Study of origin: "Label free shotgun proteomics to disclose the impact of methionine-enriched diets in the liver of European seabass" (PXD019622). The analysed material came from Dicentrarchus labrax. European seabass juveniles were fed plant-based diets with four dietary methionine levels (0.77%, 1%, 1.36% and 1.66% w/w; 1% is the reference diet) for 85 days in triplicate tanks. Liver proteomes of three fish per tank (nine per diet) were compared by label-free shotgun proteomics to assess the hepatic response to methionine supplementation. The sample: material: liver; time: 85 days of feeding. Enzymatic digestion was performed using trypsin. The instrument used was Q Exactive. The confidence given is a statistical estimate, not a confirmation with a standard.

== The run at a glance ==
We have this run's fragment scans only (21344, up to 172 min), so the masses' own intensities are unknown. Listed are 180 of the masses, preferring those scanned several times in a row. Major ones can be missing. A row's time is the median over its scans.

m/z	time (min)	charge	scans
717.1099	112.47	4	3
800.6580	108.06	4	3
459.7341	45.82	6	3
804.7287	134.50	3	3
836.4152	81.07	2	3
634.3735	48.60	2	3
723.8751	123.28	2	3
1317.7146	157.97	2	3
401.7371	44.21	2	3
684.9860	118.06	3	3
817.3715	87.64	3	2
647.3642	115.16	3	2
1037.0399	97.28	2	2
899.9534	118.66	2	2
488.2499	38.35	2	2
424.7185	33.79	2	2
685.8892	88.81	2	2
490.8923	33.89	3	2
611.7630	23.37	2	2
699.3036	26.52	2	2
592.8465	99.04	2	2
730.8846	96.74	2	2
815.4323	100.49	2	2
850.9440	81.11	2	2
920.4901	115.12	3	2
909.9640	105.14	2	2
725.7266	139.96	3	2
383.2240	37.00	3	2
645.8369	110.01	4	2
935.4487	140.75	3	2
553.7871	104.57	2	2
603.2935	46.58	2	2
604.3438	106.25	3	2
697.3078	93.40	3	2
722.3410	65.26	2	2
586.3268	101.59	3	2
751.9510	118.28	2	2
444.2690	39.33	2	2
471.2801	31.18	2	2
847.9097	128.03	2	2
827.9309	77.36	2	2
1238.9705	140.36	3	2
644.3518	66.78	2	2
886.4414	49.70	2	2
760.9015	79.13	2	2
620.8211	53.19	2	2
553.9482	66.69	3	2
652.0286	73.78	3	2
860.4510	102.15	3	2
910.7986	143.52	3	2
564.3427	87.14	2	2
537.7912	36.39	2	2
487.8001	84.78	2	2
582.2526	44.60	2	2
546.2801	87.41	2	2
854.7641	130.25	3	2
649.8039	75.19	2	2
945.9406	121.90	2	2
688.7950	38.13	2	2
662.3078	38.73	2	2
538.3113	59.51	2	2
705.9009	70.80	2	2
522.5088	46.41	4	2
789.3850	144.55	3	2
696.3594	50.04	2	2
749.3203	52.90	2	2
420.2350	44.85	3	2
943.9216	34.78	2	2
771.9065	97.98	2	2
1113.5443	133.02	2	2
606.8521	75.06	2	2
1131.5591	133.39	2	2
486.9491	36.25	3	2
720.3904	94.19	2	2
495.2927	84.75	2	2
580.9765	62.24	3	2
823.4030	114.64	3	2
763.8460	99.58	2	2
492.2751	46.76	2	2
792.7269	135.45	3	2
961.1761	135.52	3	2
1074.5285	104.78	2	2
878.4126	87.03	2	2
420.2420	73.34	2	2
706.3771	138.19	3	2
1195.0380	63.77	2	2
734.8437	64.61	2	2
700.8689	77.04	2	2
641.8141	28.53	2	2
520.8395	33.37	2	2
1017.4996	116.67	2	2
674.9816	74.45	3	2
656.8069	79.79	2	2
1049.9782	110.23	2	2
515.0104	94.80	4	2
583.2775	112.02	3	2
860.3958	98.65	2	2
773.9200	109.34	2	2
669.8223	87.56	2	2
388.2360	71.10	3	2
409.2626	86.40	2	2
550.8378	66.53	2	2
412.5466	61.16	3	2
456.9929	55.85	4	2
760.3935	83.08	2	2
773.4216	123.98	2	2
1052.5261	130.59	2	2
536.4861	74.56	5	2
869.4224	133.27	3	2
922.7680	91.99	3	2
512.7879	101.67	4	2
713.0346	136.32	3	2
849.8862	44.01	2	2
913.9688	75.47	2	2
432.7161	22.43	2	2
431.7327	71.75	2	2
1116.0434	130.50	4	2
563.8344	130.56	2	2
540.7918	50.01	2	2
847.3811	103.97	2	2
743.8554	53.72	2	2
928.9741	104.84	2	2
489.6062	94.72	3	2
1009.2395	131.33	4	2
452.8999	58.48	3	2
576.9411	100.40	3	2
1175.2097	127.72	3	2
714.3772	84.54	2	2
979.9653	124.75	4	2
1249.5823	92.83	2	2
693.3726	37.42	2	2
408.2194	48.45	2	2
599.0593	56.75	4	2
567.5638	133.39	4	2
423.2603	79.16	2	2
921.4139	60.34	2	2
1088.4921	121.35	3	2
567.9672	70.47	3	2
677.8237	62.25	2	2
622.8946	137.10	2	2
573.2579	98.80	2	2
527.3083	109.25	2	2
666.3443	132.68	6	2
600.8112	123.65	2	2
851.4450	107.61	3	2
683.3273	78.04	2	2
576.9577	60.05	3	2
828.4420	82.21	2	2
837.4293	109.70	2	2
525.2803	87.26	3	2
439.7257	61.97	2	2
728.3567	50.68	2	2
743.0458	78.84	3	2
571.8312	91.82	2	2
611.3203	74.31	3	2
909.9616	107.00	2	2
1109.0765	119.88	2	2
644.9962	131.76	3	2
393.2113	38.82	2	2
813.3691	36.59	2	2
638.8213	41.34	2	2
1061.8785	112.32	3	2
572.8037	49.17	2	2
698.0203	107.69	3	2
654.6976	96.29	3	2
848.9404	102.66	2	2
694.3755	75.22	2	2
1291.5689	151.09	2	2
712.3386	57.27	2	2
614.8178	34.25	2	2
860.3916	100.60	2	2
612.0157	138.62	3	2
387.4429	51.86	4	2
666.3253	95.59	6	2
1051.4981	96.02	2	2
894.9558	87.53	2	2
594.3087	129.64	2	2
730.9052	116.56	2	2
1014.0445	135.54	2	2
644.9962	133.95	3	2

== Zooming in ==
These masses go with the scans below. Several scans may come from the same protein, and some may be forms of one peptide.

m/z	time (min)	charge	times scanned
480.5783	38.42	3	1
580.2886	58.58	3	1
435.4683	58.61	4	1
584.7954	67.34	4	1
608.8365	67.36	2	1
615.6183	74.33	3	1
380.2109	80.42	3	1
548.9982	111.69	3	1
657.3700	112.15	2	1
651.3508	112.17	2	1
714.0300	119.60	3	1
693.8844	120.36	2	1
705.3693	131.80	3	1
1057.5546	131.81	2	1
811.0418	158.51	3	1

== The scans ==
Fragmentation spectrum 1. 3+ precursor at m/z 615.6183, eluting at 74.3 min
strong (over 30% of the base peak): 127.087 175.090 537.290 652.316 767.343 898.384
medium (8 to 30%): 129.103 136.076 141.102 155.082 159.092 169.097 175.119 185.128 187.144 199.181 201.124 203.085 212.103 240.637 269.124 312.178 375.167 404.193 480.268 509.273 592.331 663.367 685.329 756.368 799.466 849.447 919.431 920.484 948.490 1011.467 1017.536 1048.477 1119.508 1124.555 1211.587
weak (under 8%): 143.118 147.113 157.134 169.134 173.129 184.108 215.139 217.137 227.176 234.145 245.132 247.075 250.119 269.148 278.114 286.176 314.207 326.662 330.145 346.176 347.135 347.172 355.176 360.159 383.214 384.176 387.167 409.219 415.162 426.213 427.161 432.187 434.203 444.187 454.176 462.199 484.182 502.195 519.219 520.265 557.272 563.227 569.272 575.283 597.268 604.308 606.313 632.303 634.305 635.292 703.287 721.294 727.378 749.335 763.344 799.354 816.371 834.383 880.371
Putative IDs:
* TPSDGSMPM(+15.99)PPPPGAPHR [weak, 40%]
* TPSDGSM(+15.99)PMPPPPGAPHR [very weak, 20%]
These differ only in where the modification sits.
From: mitogen-activated protein kinase kinase kinase (map3k10, A0A8P4GDV3), if the peptide is right
Fragment ions for the first candidate:
* 175.119 = y(1)+
* 240.637 = y(4)++
* 269.148 = y(5)++
* 312.178 = y(2)+
* 480.268 = y(4)+
* 520.265 = y(5)-NH3+
* 537.290 = y(5)+
* 685.329 = y(13)-H2O++

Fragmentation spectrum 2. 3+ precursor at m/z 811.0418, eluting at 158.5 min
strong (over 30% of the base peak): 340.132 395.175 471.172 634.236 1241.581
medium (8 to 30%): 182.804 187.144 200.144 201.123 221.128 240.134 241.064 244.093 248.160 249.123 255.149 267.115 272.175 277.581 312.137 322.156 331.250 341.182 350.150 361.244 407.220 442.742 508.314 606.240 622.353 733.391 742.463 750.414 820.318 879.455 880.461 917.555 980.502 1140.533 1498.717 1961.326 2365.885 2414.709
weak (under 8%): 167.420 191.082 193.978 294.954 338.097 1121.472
Putative IDs:
* TLDHSEGMSVALSSVQEDADSPR [weak, 60%]
From: Ankyrin-2 (A0A8C4ISZ9), if the peptide is right
Fragment ions:
* 187.144 = a(2)+
* 255.149 = y(2)-NH3+
* 272.175 = y(2)+
* 395.175 = y(7)++
* 1241.581 = b(12)+

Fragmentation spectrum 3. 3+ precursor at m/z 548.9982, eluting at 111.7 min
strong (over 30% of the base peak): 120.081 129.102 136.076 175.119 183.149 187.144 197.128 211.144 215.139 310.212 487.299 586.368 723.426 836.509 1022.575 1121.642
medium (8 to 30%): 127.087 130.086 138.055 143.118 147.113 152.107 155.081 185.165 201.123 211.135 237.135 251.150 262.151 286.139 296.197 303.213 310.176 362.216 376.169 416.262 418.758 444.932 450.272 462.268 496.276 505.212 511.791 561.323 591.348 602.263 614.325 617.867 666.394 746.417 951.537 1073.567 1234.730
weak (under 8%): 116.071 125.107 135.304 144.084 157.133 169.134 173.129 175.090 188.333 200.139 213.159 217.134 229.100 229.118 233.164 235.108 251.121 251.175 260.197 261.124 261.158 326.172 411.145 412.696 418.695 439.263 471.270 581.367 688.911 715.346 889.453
Putative IDs:
* LTVPLVADLHVAQLR [very strong, 99%]
From: Extended synaptotagmin-like protein 1a (A0A8C4EWZ1)
Fragment ions:
* 173.129 = int(TV-CO)
* 175.119 = y(1)+
* 183.149 = int(PL-CO)
* 185.165 = int(LV-CO)
* 187.144 = a(2)+
* 197.128 = b(2)-H2O+
* 201.123 = int(TV)
* 211.144 = int(PL)
* 213.159 = int(LV)
* 215.139 = b(2)+
* 229.118 = int(DL)
* 237.135 = int(HV)
* 251.150 = int(LH)
* 286.139 = int(VAD)
* 296.197 = b(3)-H2O+
* 310.212 = int(VPL)
* 362.216 = y(6)++
* 416.262 = y(3)+
* 418.758 = y(7)++
* 487.299 = y(4)+
* 496.276 = int(PLVAD)
* 511.791 = y(9)++
* 561.323 = y(10)++
* 586.368 = y(5)+
* 617.867 = y(11)++
* 666.394 = y(12)++
* 723.426 = y(6)+
* 836.509 = y(7)+
* 951.537 = y(8)+
* 1022.575 = y(9)+
* 1121.642 = y(10)+
* 1234.730 = y(11)+

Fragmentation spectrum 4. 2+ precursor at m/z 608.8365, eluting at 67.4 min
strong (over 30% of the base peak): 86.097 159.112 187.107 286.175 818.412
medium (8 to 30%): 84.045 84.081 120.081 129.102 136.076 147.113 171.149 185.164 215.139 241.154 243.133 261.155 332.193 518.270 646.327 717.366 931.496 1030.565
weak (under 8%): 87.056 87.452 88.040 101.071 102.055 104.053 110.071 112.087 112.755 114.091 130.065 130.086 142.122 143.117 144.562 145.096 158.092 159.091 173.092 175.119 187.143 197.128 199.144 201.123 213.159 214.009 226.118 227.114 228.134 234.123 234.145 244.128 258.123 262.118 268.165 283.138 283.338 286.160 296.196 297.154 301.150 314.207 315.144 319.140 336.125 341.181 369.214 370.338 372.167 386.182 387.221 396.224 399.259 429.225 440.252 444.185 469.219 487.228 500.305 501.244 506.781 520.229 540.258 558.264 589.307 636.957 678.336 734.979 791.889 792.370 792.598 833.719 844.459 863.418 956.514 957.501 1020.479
Putative IDs:
* SVVITAGAWANK [very strong, 99%]
From: Peroxisomal sarcosine oxidase (pipox, A0A8C4E2U3)
Fragment ions:
* 84.081 = K-NH3 immonium
* 86.097 = L/I immonium
* 87.056 = N immonium
* 129.102 = y(1)-H2O+
* 130.086 = y(1)-NH3+
* 145.096 = int(TA-CO)
* 147.113 = y(1)+
* 159.091 = W immonium
* 159.112 = a(2)+
* 171.149 = int(VV-CO)
* 173.092 = int(TA)
* 185.164 = int(VI-CO)
* 187.107 = b(2)+
* 187.143 = int(IT-CO)
* 197.128 = int(IT-H2O)
* 199.144 = int(VV)
* 213.159 = int(VI)
* 215.139 = int(IT)
* 244.128 = y(2)-NH3+
* 258.123 = int(AW)
* 261.155 = y(2)+
* 268.165 = b(3)-H2O+
* 286.175 = b(3)+
* 296.196 = int(VIT-H2O)
* 301.150 = int(TAGA)
* 314.207 = int(VIT)
* 315.144 = int(GAW)
* 332.193 = y(3)+
* 372.167 = int(WAN)
* 386.182 = int(AGAW)
* 399.259 = b(4)+
* 500.305 = b(5)+
* 501.244 = y(4)-NH3+
* 506.781 = y(10)-H2O++
* 518.270 = y(4)+
* 589.307 = y(5)+
* 646.327 = y(6)+
* 717.366 = y(7)+
* 818.412 = y(8)+
* 931.496 = y(9)+
* 956.514 = b(10)+
* 1030.565 = y(10)+

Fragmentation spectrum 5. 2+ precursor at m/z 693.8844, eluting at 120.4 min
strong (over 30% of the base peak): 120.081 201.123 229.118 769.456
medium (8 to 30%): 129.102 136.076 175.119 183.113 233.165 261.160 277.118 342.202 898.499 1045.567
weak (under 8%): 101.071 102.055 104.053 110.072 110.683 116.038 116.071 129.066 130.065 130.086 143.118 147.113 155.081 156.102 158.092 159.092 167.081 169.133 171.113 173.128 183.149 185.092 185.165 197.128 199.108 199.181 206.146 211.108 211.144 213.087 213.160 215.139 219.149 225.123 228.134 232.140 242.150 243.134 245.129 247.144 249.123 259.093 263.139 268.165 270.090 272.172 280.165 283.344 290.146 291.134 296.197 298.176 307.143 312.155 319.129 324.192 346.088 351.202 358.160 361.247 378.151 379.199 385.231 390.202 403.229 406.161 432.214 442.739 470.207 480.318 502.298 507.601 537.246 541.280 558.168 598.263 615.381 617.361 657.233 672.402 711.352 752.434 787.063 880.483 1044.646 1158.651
Putative IDs:
* EVLFEPGLVLDR [very strong, 99%]
From: Extended synaptotagmin-like protein 1a (A0A8C4EWZ1)
Fragment ions:
* 102.055 = a(1)+
* 120.081 = F immonium
* 143.118 = int(GL-CO)
* 155.081 = int(PG)
* 158.092 = y(1)-NH3+
* 171.113 = int(GL)
* 175.119 = y(1)+
* 185.165 = int(VL-CO)
* 201.123 = a(2)+
* 211.108 = b(2)-H2O+
* 213.160 = int(VL)
* 229.118 = b(2)+
* 233.165 = int(LF-CO)
* 249.123 = int(FE-CO)
* 261.160 = int(LF)
* 268.165 = int(PGL)
* 277.118 = int(FE)
* 290.146 = y(2)+
* 324.192 = b(3)-H2O+
* 342.202 = b(3)+
* 385.231 = y(7)++
* 390.202 = int(LFE)
* 403.229 = y(3)+
* 480.318 = int(PGLVL)
* 502.298 = y(4)+
* 615.381 = y(5)+
* 672.402 = y(6)+
* 752.434 = y(7)-NH3+
* 769.456 = y(7)+
* 880.483 = y(8)-H2O+
* 898.499 = y(8)+
* 1045.567 = y(9)+
* 1158.651 = y(10)+

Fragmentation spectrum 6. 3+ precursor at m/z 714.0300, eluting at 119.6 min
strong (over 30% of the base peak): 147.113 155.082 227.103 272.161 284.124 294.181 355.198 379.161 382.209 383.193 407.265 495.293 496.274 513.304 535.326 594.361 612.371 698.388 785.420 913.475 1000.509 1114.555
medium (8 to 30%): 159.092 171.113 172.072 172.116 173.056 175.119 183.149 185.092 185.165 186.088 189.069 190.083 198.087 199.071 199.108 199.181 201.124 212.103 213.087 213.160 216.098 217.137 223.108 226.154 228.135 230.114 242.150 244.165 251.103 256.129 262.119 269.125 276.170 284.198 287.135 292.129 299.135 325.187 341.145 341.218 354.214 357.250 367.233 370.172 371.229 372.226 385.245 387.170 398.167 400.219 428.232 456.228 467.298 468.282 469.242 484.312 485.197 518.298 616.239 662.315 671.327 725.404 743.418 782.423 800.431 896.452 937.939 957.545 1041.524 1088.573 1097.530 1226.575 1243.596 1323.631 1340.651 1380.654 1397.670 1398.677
Putative IDs:
* QTGLLVMGPENSQSYQLFK [very strong, 99%]
From: Peroxisomal sarcosine oxidase (pipox, A0A8C4E2U3)
Fragment ions:
* 147.113 = y(1)+
* 155.082 = int(GP)
* 171.113 = int(GL)
* 185.165 = int(LV-CO)
* 189.069 = int(MG)
* 198.087 = int(SQ-H2O)
* 199.108 = int(PE-CO)
* 212.103 = b(2)-H2O+
* 213.087 = b(2)-NH3+
* 213.160 = int(LV)
* 216.098 = int(SQ)
* 223.108 = int(SY-CO)
* 227.103 = int(PE)
* 230.114 = b(2)+
* 242.150 = int(QL)
* 251.103 = int(SY)
* 269.125 = b(3)-H2O+
* 272.161 = int(TGL)
* 276.170 = y(2)-H2O+
* 284.124 = int(GPE)
* 284.198 = int(GLL)
* 287.135 = b(3)+
* 292.129 = int(YQ)
* 294.181 = y(2)+
* 341.145 = int(PEN)
* 372.226 = a(4)+
* 379.161 = int(QSY)
* 382.209 = b(4)-H2O+
* 383.193 = b(4)-NH3+
* 385.245 = int(TGLL)
* 398.167 = int(GPEN)
* 400.219 = b(4)+
* 407.265 = y(3)+
* 495.293 = b(5)-H2O+
* 496.274 = b(5)-NH3+
* 513.304 = b(5)+
* 518.298 = y(4)-NH3+
* 535.326 = y(4)+
* 594.361 = b(6)-H2O+
* 612.371 = b(6)+
* 662.315 = y(11)-NH3++
* 698.388 = y(5)+
* 725.404 = b(7)-H2O+
* 743.418 = b(7)+
* 782.423 = b(8)-H2O+
* 785.420 = y(6)+
* 800.431 = b(8)+
* 896.452 = y(7)-NH3+
* 913.475 = y(7)+
* 1000.509 = y(8)+
* 1097.530 = y(9)-NH3+
* 1114.555 = y(9)+
* 1226.575 = y(10)-NH3+
* 1243.596 = y(10)+
* 1323.631 = y(11)-NH3+
* 1340.651 = y(11)+
* 1380.654 = y(12)-NH3+
* 1397.670 = y(12)+

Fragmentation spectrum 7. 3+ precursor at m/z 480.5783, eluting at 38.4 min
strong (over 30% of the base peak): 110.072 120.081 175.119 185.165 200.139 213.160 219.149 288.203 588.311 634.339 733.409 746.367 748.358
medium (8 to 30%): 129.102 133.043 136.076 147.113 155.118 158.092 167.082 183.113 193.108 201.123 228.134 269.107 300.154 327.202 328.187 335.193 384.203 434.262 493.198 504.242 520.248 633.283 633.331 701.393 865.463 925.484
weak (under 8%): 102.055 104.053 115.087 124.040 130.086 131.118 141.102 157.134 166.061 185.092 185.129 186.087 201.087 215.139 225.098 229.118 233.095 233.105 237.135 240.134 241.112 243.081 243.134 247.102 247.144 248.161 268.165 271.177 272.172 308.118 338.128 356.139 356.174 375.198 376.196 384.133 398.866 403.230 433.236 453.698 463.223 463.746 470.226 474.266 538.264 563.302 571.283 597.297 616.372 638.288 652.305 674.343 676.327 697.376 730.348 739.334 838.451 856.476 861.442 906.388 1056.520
Putative IDs:
* FVHMSHLNADIR [very strong, 99%]
From: NADH dehydrogenase [ubiquinone] 1 alpha subcomplex subunit 9, mitochondrial (ndufa9a, A0A8C4H288)
Fragment ions:
* 104.053 = M immonium
* 110.072 = H immonium
* 120.081 = F immonium
* 158.092 = y(1)-NH3+
* 175.119 = y(1)+
* 219.149 = a(2)+
* 247.144 = b(2)+
* 271.177 = y(2)-NH3+
* 288.203 = y(2)+
* 300.154 = int(ADI)
* 338.128 = int(HMS-H2O)
* 356.139 = int(HMS)
* 384.203 = b(3)+
* 403.230 = y(3)+
* 474.266 = y(4)+
* 493.198 = int(HMSH)
* 520.248 = y(9)-NH3++
* 571.283 = y(5)-NH3+
* 588.311 = y(5)+
* 597.297 = y(10)++
* 701.393 = y(6)+
* 739.334 = b(6)+
* 838.451 = y(7)+
* 925.484 = y(8)+
* 1056.520 = y(9)+
Apparently also in the isolation window: LVIEEAER, 2+, precursor 479.76. Ions: b(2)+ 213.160, y(3)+ 375.198, y(4)+ 504.242, y(5)+ 633.283, y(6)+ 746.367

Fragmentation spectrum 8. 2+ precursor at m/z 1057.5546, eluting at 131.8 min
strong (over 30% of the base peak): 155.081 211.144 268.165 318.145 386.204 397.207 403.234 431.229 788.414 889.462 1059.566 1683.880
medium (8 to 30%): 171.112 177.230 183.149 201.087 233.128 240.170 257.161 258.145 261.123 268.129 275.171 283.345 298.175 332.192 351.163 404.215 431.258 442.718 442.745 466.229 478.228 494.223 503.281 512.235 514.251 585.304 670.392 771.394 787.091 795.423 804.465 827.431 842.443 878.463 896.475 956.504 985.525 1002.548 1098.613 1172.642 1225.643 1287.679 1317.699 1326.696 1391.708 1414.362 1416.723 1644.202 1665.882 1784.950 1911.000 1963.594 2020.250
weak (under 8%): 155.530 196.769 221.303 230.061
Putative IDs:
* YPGLPGLEDLGITPSTVEQK [very strong, 99%]
From: NADH dehydrogenase [ubiquinone] 1 alpha subcomplex subunit 9, mitochondrial (ndufa9a, A0A8C4H288)
Fragment ions:
* 155.081 = int(PG)
* 171.112 = int(GL)
* 183.149 = int(LP-CO)
* 211.144 = int(LP)
* 233.128 = a(2)+
* 257.161 = y(2)-H2O+
* 258.145 = y(2)-NH3+
* 261.123 = b(2)+
* 268.165 = int(PGL)
* 275.171 = y(2)+
* 318.145 = b(3)+
* 386.204 = y(3)-H2O+
* 397.207 = int(PGLE)
* 403.234 = a(4)+
* 404.215 = y(3)+
* 431.229 = b(4)+
* 503.281 = y(4)+
* 512.235 = int(PGLED)
* 514.251 = int(PSTVE)
* 585.304 = b(6)+
* 771.394 = y(7)-NH3+
* 788.414 = y(7)+
* 827.431 = b(8)+
* 842.443 = y(16)++
* 889.462 = y(8)+
* 985.525 = y(9)-NH3+
* 1002.548 = y(9)+
* 1059.566 = y(10)+
* 1172.642 = y(11)+
* 1225.643 = b(12)+
* 1287.679 = y(12)+
* 1326.696 = b(13)+
* 1416.723 = y(13)+
* 1665.882 = y(16)-H2O+
* 1683.880 = y(16)+

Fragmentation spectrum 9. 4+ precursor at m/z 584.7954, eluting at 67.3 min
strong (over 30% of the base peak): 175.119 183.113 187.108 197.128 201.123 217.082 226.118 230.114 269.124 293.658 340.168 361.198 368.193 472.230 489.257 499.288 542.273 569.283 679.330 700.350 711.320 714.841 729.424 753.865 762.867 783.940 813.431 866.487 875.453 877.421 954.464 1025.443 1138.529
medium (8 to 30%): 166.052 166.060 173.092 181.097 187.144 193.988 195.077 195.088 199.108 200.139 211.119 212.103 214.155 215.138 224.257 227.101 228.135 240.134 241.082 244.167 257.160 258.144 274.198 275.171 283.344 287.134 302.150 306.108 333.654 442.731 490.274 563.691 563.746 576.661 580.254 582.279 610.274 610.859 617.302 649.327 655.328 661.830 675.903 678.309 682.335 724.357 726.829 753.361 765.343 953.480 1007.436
Putative IDs:
* VGTQIFTSHHVDSNLNPQWR [strong, 90%]
From: Extended synaptotagmin-like protein 1a (A0A8C4EWZ1)
Fragment ions:
* 175.119 = y(1)+
* 240.134 = b(3)-H2O+
* 258.144 = b(3)+
* 269.124 = int(GTQ-H2O)
* 287.134 = int(GTQ)
* 293.658 = y(4)++
* 361.198 = y(2)+
* 368.193 = b(4)-H2O+
* 472.230 = y(3)-NH3+
* 489.257 = y(3)+
* 499.288 = b(5)+
* 569.283 = y(4)-NH3+
* 661.830 = b(12)++
* 700.350 = y(5)+
* 753.361 = b(14)-H2O++
* 753.865 = b(14)-H2O++ M+1
* 813.431 = y(6)+
* 953.480 = b(9)-H2O+
* 954.464 = b(9)-NH3+

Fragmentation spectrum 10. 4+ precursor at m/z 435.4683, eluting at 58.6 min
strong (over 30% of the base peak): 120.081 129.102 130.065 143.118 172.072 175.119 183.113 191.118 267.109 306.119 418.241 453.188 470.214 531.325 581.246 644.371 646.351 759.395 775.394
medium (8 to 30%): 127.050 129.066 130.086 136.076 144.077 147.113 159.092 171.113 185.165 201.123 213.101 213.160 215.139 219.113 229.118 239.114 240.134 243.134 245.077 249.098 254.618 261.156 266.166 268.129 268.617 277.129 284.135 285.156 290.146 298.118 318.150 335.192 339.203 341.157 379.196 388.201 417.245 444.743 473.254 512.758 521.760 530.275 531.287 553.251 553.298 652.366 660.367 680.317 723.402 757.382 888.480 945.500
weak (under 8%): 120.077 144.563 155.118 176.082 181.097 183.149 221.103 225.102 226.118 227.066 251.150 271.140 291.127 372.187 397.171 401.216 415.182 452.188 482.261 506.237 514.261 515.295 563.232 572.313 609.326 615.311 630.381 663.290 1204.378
Putative IDs:
* HEWQVNGLEDLKDR [very strong, 99%]
From: Cofilin 1 (cfl1, A0A8C4HUB3)
Fragment ions:
* 159.092 = W immonium
* 175.119 = y(1)+
* 239.114 = a(2)+
* 249.098 = b(2)-H2O+
* 266.166 = y(4)++
* 267.109 = b(2)+
* 271.140 = int(VNG)
* 285.156 = int(NGL)
* 290.146 = y(2)+
* 291.127 = b(4)++
* 379.196 = y(6)-H2O++
* 388.201 = y(6)++
* 401.216 = y(3)-NH3+
* 415.182 = int(GLED)
* 418.241 = y(3)+
* 444.743 = y(7)++
* 453.188 = b(3)+
* 473.254 = y(8)++
* 521.760 = y(9)-NH3++
* 530.275 = y(9)++
* 531.325 = y(4)+
* 553.251 = a(4)+
* 563.232 = b(4)-H2O+
* 581.246 = b(4)+
* 646.351 = y(5)+
* 663.290 = b(5)-NH3+
* 680.317 = b(5)+
* 757.382 = y(6)-H2O+
* 775.394 = y(6)+
* 888.480 = y(7)+
* 945.500 = y(8)+

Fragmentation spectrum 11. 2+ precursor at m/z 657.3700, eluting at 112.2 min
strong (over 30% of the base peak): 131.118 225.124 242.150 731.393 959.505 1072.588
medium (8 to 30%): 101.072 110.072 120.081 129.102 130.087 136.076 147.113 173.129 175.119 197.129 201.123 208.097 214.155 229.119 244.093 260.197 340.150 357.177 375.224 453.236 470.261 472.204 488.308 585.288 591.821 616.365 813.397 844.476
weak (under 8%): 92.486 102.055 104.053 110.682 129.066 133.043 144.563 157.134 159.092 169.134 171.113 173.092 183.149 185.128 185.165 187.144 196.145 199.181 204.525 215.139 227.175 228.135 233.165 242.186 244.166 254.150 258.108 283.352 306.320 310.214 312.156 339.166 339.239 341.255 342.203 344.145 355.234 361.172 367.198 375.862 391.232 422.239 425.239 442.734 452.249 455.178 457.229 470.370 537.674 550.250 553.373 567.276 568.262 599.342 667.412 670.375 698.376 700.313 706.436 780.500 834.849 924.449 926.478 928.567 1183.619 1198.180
Putative IDs:
* LQLDLDQIDLK [very strong, 99%]
From: Extended synaptotagmin-like protein 1a (A0A8C4EWZ1)
Fragment ions:
* 101.072 = Q immonium
* 129.102 = y(1)-H2O+
* 130.087 = y(1)-NH3+
* 147.113 = y(1)+
* 201.123 = int(LD-CO)
* 214.155 = a(2)+
* 225.124 = b(2)-NH3+
* 229.119 = int(LD)
* 242.150 = b(2)+
* 242.186 = y(2)-H2O+
* 244.093 = int(DQ)
* 260.197 = y(2)+
* 342.203 = int(LDL)
* 344.145 = int(DLD)
* 355.234 = b(3)+
* 357.177 = int(QLD)
* 375.224 = y(3)+
* 452.249 = b(4)-H2O+
* 453.236 = b(4)-NH3+
* 457.229 = int(LDLD)
* 470.261 = b(4)+
* 472.204 = int(DLDQ)
* 488.308 = y(4)+
* 591.821 = y(10)-H2O++
* 599.342 = y(5)-NH3+
* 616.365 = y(5)+
* 670.375 = a(6)+
* 698.376 = b(6)+
* 731.393 = y(6)+
* 844.476 = y(7)+
* 959.505 = y(8)+
* 1072.588 = y(9)+
* 1183.619 = y(10)-NH3+

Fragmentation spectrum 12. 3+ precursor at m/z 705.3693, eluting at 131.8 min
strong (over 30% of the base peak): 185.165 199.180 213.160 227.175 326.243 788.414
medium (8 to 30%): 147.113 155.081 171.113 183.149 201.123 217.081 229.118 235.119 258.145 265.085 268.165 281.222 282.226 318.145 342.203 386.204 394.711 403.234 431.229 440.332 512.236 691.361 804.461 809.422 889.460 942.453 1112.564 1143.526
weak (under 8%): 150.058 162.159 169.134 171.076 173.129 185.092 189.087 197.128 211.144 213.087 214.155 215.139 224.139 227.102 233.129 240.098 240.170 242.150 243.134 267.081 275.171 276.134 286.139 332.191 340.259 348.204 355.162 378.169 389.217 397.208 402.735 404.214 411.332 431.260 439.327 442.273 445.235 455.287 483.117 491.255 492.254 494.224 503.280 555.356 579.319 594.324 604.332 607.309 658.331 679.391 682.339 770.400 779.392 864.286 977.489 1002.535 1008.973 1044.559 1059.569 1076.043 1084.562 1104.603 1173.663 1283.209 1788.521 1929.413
The same neutral mass as scan 8, in a different charge state and at about the same time. Recurring here: that scan's b(3)+, b(4)+, y(2)+, y(3)+, y(4)+, y(7)+, y(8)+ and y(10)+.
Putative IDs:
* YPGLPGLEDLGITPSTVEQK [very strong, 99%]
From: NADH dehydrogenase [ubiquinone] 1 alpha subcomplex subunit 9, mitochondrial (ndufa9a, A0A8C4H288)
Fragment ions:
* 147.113 = y(1)+
* 233.129 = a(2)+
* 258.145 = y(2)-NH3+
* 268.165 = int(PGL)
* 275.171 = y(2)+
* 286.139 = int(DLG)
* 318.145 = b(3)+
* 386.204 = y(3)-H2O+
* 394.711 = y(7)++
* 397.208 = int(PGLE)
* 403.234 = a(4)+
* 404.214 = y(3)+
* 431.229 = b(4)+
* 445.235 = y(8)++
* 503.280 = y(4)+
* 512.236 = int(PGLED)
* 604.332 = y(5)+
* 691.361 = y(6)+
* 770.400 = y(7)-H2O+
* 788.414 = y(7)+
* 809.422 = b(8)-H2O+
* 889.460 = y(8)+
* 942.453 = b(9)+
* 1059.569 = y(10)+
* 1084.562 = a(11)+
* 1112.564 = b(11)+

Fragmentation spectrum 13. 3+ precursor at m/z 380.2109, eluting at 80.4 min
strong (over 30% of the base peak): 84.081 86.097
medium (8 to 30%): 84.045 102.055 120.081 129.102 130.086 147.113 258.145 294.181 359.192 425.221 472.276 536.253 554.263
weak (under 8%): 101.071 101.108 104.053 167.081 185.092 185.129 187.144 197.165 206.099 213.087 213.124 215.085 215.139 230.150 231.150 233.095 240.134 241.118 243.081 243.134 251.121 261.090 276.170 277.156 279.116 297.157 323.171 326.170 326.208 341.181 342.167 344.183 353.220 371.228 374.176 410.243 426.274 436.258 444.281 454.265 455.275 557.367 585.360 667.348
Putative IDs:
* KETLLEMFK [very strong, 99%]
From: threonine--tRNA ligase (A0A8C4H8M9)
Fragment ions:
* 84.045 = E-H2O immonium
* 84.081 = K-NH3 immonium
* 86.097 = L/I immonium
* 101.108 = a(1)+
* 102.055 = E immonium
* 104.053 = M immonium
* 120.081 = F immonium
* 129.102 = y(1)-H2O+
* 130.086 = y(1)-NH3+
* 147.113 = y(1)+
* 187.144 = int(TL-CO)
* 215.139 = int(TL)
* 230.150 = a(2)+
* 233.095 = int(EM-CO)
* 240.134 = b(2)-H2O+
* 241.118 = b(2)-NH3+
* 243.081 = int(EM-H2O)
* 243.134 = int(LE)
* 251.121 = int(MF-CO)
* 258.145 = b(2)+
* 261.090 = int(EM)
* 276.170 = y(2)-H2O+
* 277.156 = y(2)-NH3+
* 279.116 = int(MF)
* 294.181 = y(2)+
* 326.170 = int(ETL-H2O)
* 341.181 = b(3)-H2O+
* 342.167 = b(3)-NH3+
* 344.183 = int(ETL)
* 359.192 = b(3)+
* 374.176 = int(LEM)
* 425.221 = y(3)+
* 444.281 = a(4)+
* 454.265 = b(4)-H2O+
* 472.276 = b(4)+
* 536.253 = y(4)-H2O+
* 554.263 = y(4)+
* 557.367 = a(5)+
* 585.360 = b(5)+
* 667.348 = y(5)+

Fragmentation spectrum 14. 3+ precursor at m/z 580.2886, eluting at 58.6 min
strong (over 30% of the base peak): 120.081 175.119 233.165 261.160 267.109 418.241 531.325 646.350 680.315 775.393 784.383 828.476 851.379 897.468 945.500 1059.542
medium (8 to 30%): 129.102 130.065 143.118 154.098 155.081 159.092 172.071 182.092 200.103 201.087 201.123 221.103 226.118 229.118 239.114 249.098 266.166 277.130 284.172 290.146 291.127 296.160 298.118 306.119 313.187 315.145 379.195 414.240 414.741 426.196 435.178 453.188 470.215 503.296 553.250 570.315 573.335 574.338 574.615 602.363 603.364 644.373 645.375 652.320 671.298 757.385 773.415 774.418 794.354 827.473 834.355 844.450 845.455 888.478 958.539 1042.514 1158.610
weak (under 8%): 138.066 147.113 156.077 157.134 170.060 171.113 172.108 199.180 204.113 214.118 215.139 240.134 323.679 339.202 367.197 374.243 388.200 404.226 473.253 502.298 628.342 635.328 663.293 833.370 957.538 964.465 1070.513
The same neutral mass as scan 10, at another charge and at about the same time. Recurring here: that scan's y(4)+, y(4)++, y(5)+, y(6)+, y(6)++, y(7)+, y(8)+ and y(8)++.
Putative IDs:
* HEWQVNGLEDLKDR [very strong, 99%]
From: Cofilin 1 (cfl1, A0A8C4HUB3)
Fragment ions:
* 143.118 = int(GL-CO)
* 159.092 = W immonium
* 171.113 = int(GL)
* 172.071 = int(NG)
* 175.119 = y(1)+
* 201.123 = int(DL-CO)
* 214.118 = int(VN)
* 229.118 = int(DL)
* 239.114 = a(2)+
* 249.098 = b(2)-H2O+
* 266.166 = y(4)++
* 267.109 = b(2)+
* 290.146 = y(2)+
* 291.127 = b(4)++
* 315.145 = int(WQ)
* 323.679 = y(5)++
* 379.195 = y(6)-H2O++
* 388.200 = y(6)++
* 418.241 = y(3)+
* 426.196 = b(7)++
* 435.178 = b(3)-H2O+
* 453.188 = b(3)+
* 473.253 = y(8)++
* 531.325 = y(4)+
* 574.615 = precursor-NH3+++
* 628.342 = y(5)-H2O+
* 635.328 = y(11)-NH3++
* 646.350 = y(5)+
* 652.320 = a(5)+
* 663.293 = b(5)-NH3+
* 680.315 = b(5)+
* 757.385 = y(6)-H2O+
* 775.393 = y(6)+
* 794.354 = b(6)+
* 833.370 = b(7)-H2O+
* 834.355 = b(7)-NH3+
* 851.379 = b(7)+
* 888.478 = y(7)+
* 945.500 = y(8)+
* 964.465 = b(8)+
* 1042.514 = y(9)-NH3+
* 1059.542 = y(9)+
* 1158.610 = y(10)+

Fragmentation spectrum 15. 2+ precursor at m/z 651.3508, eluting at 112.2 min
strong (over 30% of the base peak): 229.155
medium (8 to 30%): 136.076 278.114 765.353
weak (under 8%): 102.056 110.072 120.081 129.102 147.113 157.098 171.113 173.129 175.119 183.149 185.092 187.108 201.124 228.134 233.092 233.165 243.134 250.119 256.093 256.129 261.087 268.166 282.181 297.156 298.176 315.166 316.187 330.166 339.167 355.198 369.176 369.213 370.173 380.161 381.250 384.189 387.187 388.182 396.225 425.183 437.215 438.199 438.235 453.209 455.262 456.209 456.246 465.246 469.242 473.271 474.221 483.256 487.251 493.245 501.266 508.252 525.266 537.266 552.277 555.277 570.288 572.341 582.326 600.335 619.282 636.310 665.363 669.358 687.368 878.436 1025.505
Putative IDs:
* LGGSSVVSLEGSPI [very strong, 99%]
From: Cofilin 1 (cfl1, A0A8C4HUB3)
Fragment ions:
* 102.056 = E immonium
* 157.098 = int(SP-CO)
* 171.113 = b(2)+
* 173.129 = int(SL-CO)
* 185.092 = int(SP)
* 187.108 = int(SV)
* 201.124 = int(SL)
* 228.134 = b(3)+
* 229.155 = y(2)+
* 243.134 = int(LE)
* 297.156 = b(4)-H2O+
* 298.176 = y(3)-H2O+
* 315.166 = b(4)+
* 316.187 = y(3)+
* 330.166 = int(SLE)
* 355.198 = y(4)-H2O+
* 384.189 = b(5)-H2O+
* 387.187 = int(SLEG)
* 473.271 = a(6)+
* 483.256 = b(6)-H2O+
* 501.266 = b(6)+
* 572.341 = a(7)+
* 582.326 = b(7)-H2O+
* 600.335 = b(7)+
* 669.358 = b(8)-H2O+
* 687.368 = b(8)+
Apparently also in the isolation window: YNFLEQAFDR, 2+, precursor 651.81. Ions: y(1)+ 175.119, b(2)+ 278.114, b(3)+ 425.183, y(3)+ 437.215, y(4)+ 508.252, y(5)+ 636.310, y(6)+ 765.353, y(7)+ 878.436, y(8)+ 1025.505

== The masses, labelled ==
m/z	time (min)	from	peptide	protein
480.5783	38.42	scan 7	FVHMSHLNADIR	ndufa9a
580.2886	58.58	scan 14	HEWQVNGLEDLKDR	cfl1
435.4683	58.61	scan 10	HEWQVNGLEDLKDR	cfl1
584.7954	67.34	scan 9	VGTQIFTSHHVDSNLNPQWR	Extended synaptotagmin-like protein 1a (A0A8C4EWZ1)
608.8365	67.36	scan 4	SVVITAGAWANK	pipox
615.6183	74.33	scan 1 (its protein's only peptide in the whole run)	TPSDGSMPM(+15.99)PPPPGAPHR (only a guess)	map3k10, if the peptide is right (rests on one peptide)
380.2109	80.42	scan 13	KETLLEMFK	threonine--tRNA ligase (A0A8C4H8M9)
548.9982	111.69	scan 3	LTVPLVADLHVAQLR	Extended synaptotagmin-like protein 1a (A0A8C4EWZ1)
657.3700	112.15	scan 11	LQLDLDQIDLK	Extended synaptotagmin-like protein 1a (A0A8C4EWZ1)
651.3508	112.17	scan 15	LGGSSVVSLEGSPI	cfl1
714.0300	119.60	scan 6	QTGLLVMGPENSQSYQLFK	pipox
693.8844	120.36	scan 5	EVLFEPGLVLDR	Extended synaptotagmin-like protein 1a (A0A8C4EWZ1)
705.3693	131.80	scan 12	YPGLPGLEDLGITPSTVEQK	ndufa9a
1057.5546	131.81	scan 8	YPGLPGLEDLGITPSTVEQK	ndufa9a
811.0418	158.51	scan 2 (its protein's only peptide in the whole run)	TLDHSEGMSVALSSVQEDADSPR (uncertain)	Ankyrin-2 (A0A8C4ISZ9), if the peptide is right (rests on one peptide)

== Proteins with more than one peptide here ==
- Scans 3, 5, 9 and 11: 4 peptides of Extended synaptotagmin-like protein 1a (A0A8C4EWZ1). These scans cover residues 310-324, 365-384, 795-806 and 948-958 of its 994 residues.
- Scans 4 and 6: 2 peptides of Peroxisomal sarcosine oxidase (pipox, A0A8C4E2U3). These scans cover residues 88-106 and 196-207 of its 388 residues.
- Scans 7, 8 and 12: 2 peptides of NADH dehydrogenase [ubiquinone] 1 alpha subcomplex subunit 9, mitochondrial (ndufa9a, A0A8C4H288). These scans cover residues 169-180 and 335-354 of its 383 residues.
- Scans 10, 14 and 15: 2 peptides of Cofilin 1 (cfl1, A0A8C4HUB3). These scans cover residues 138-151 and 158-171 of its 171 residues.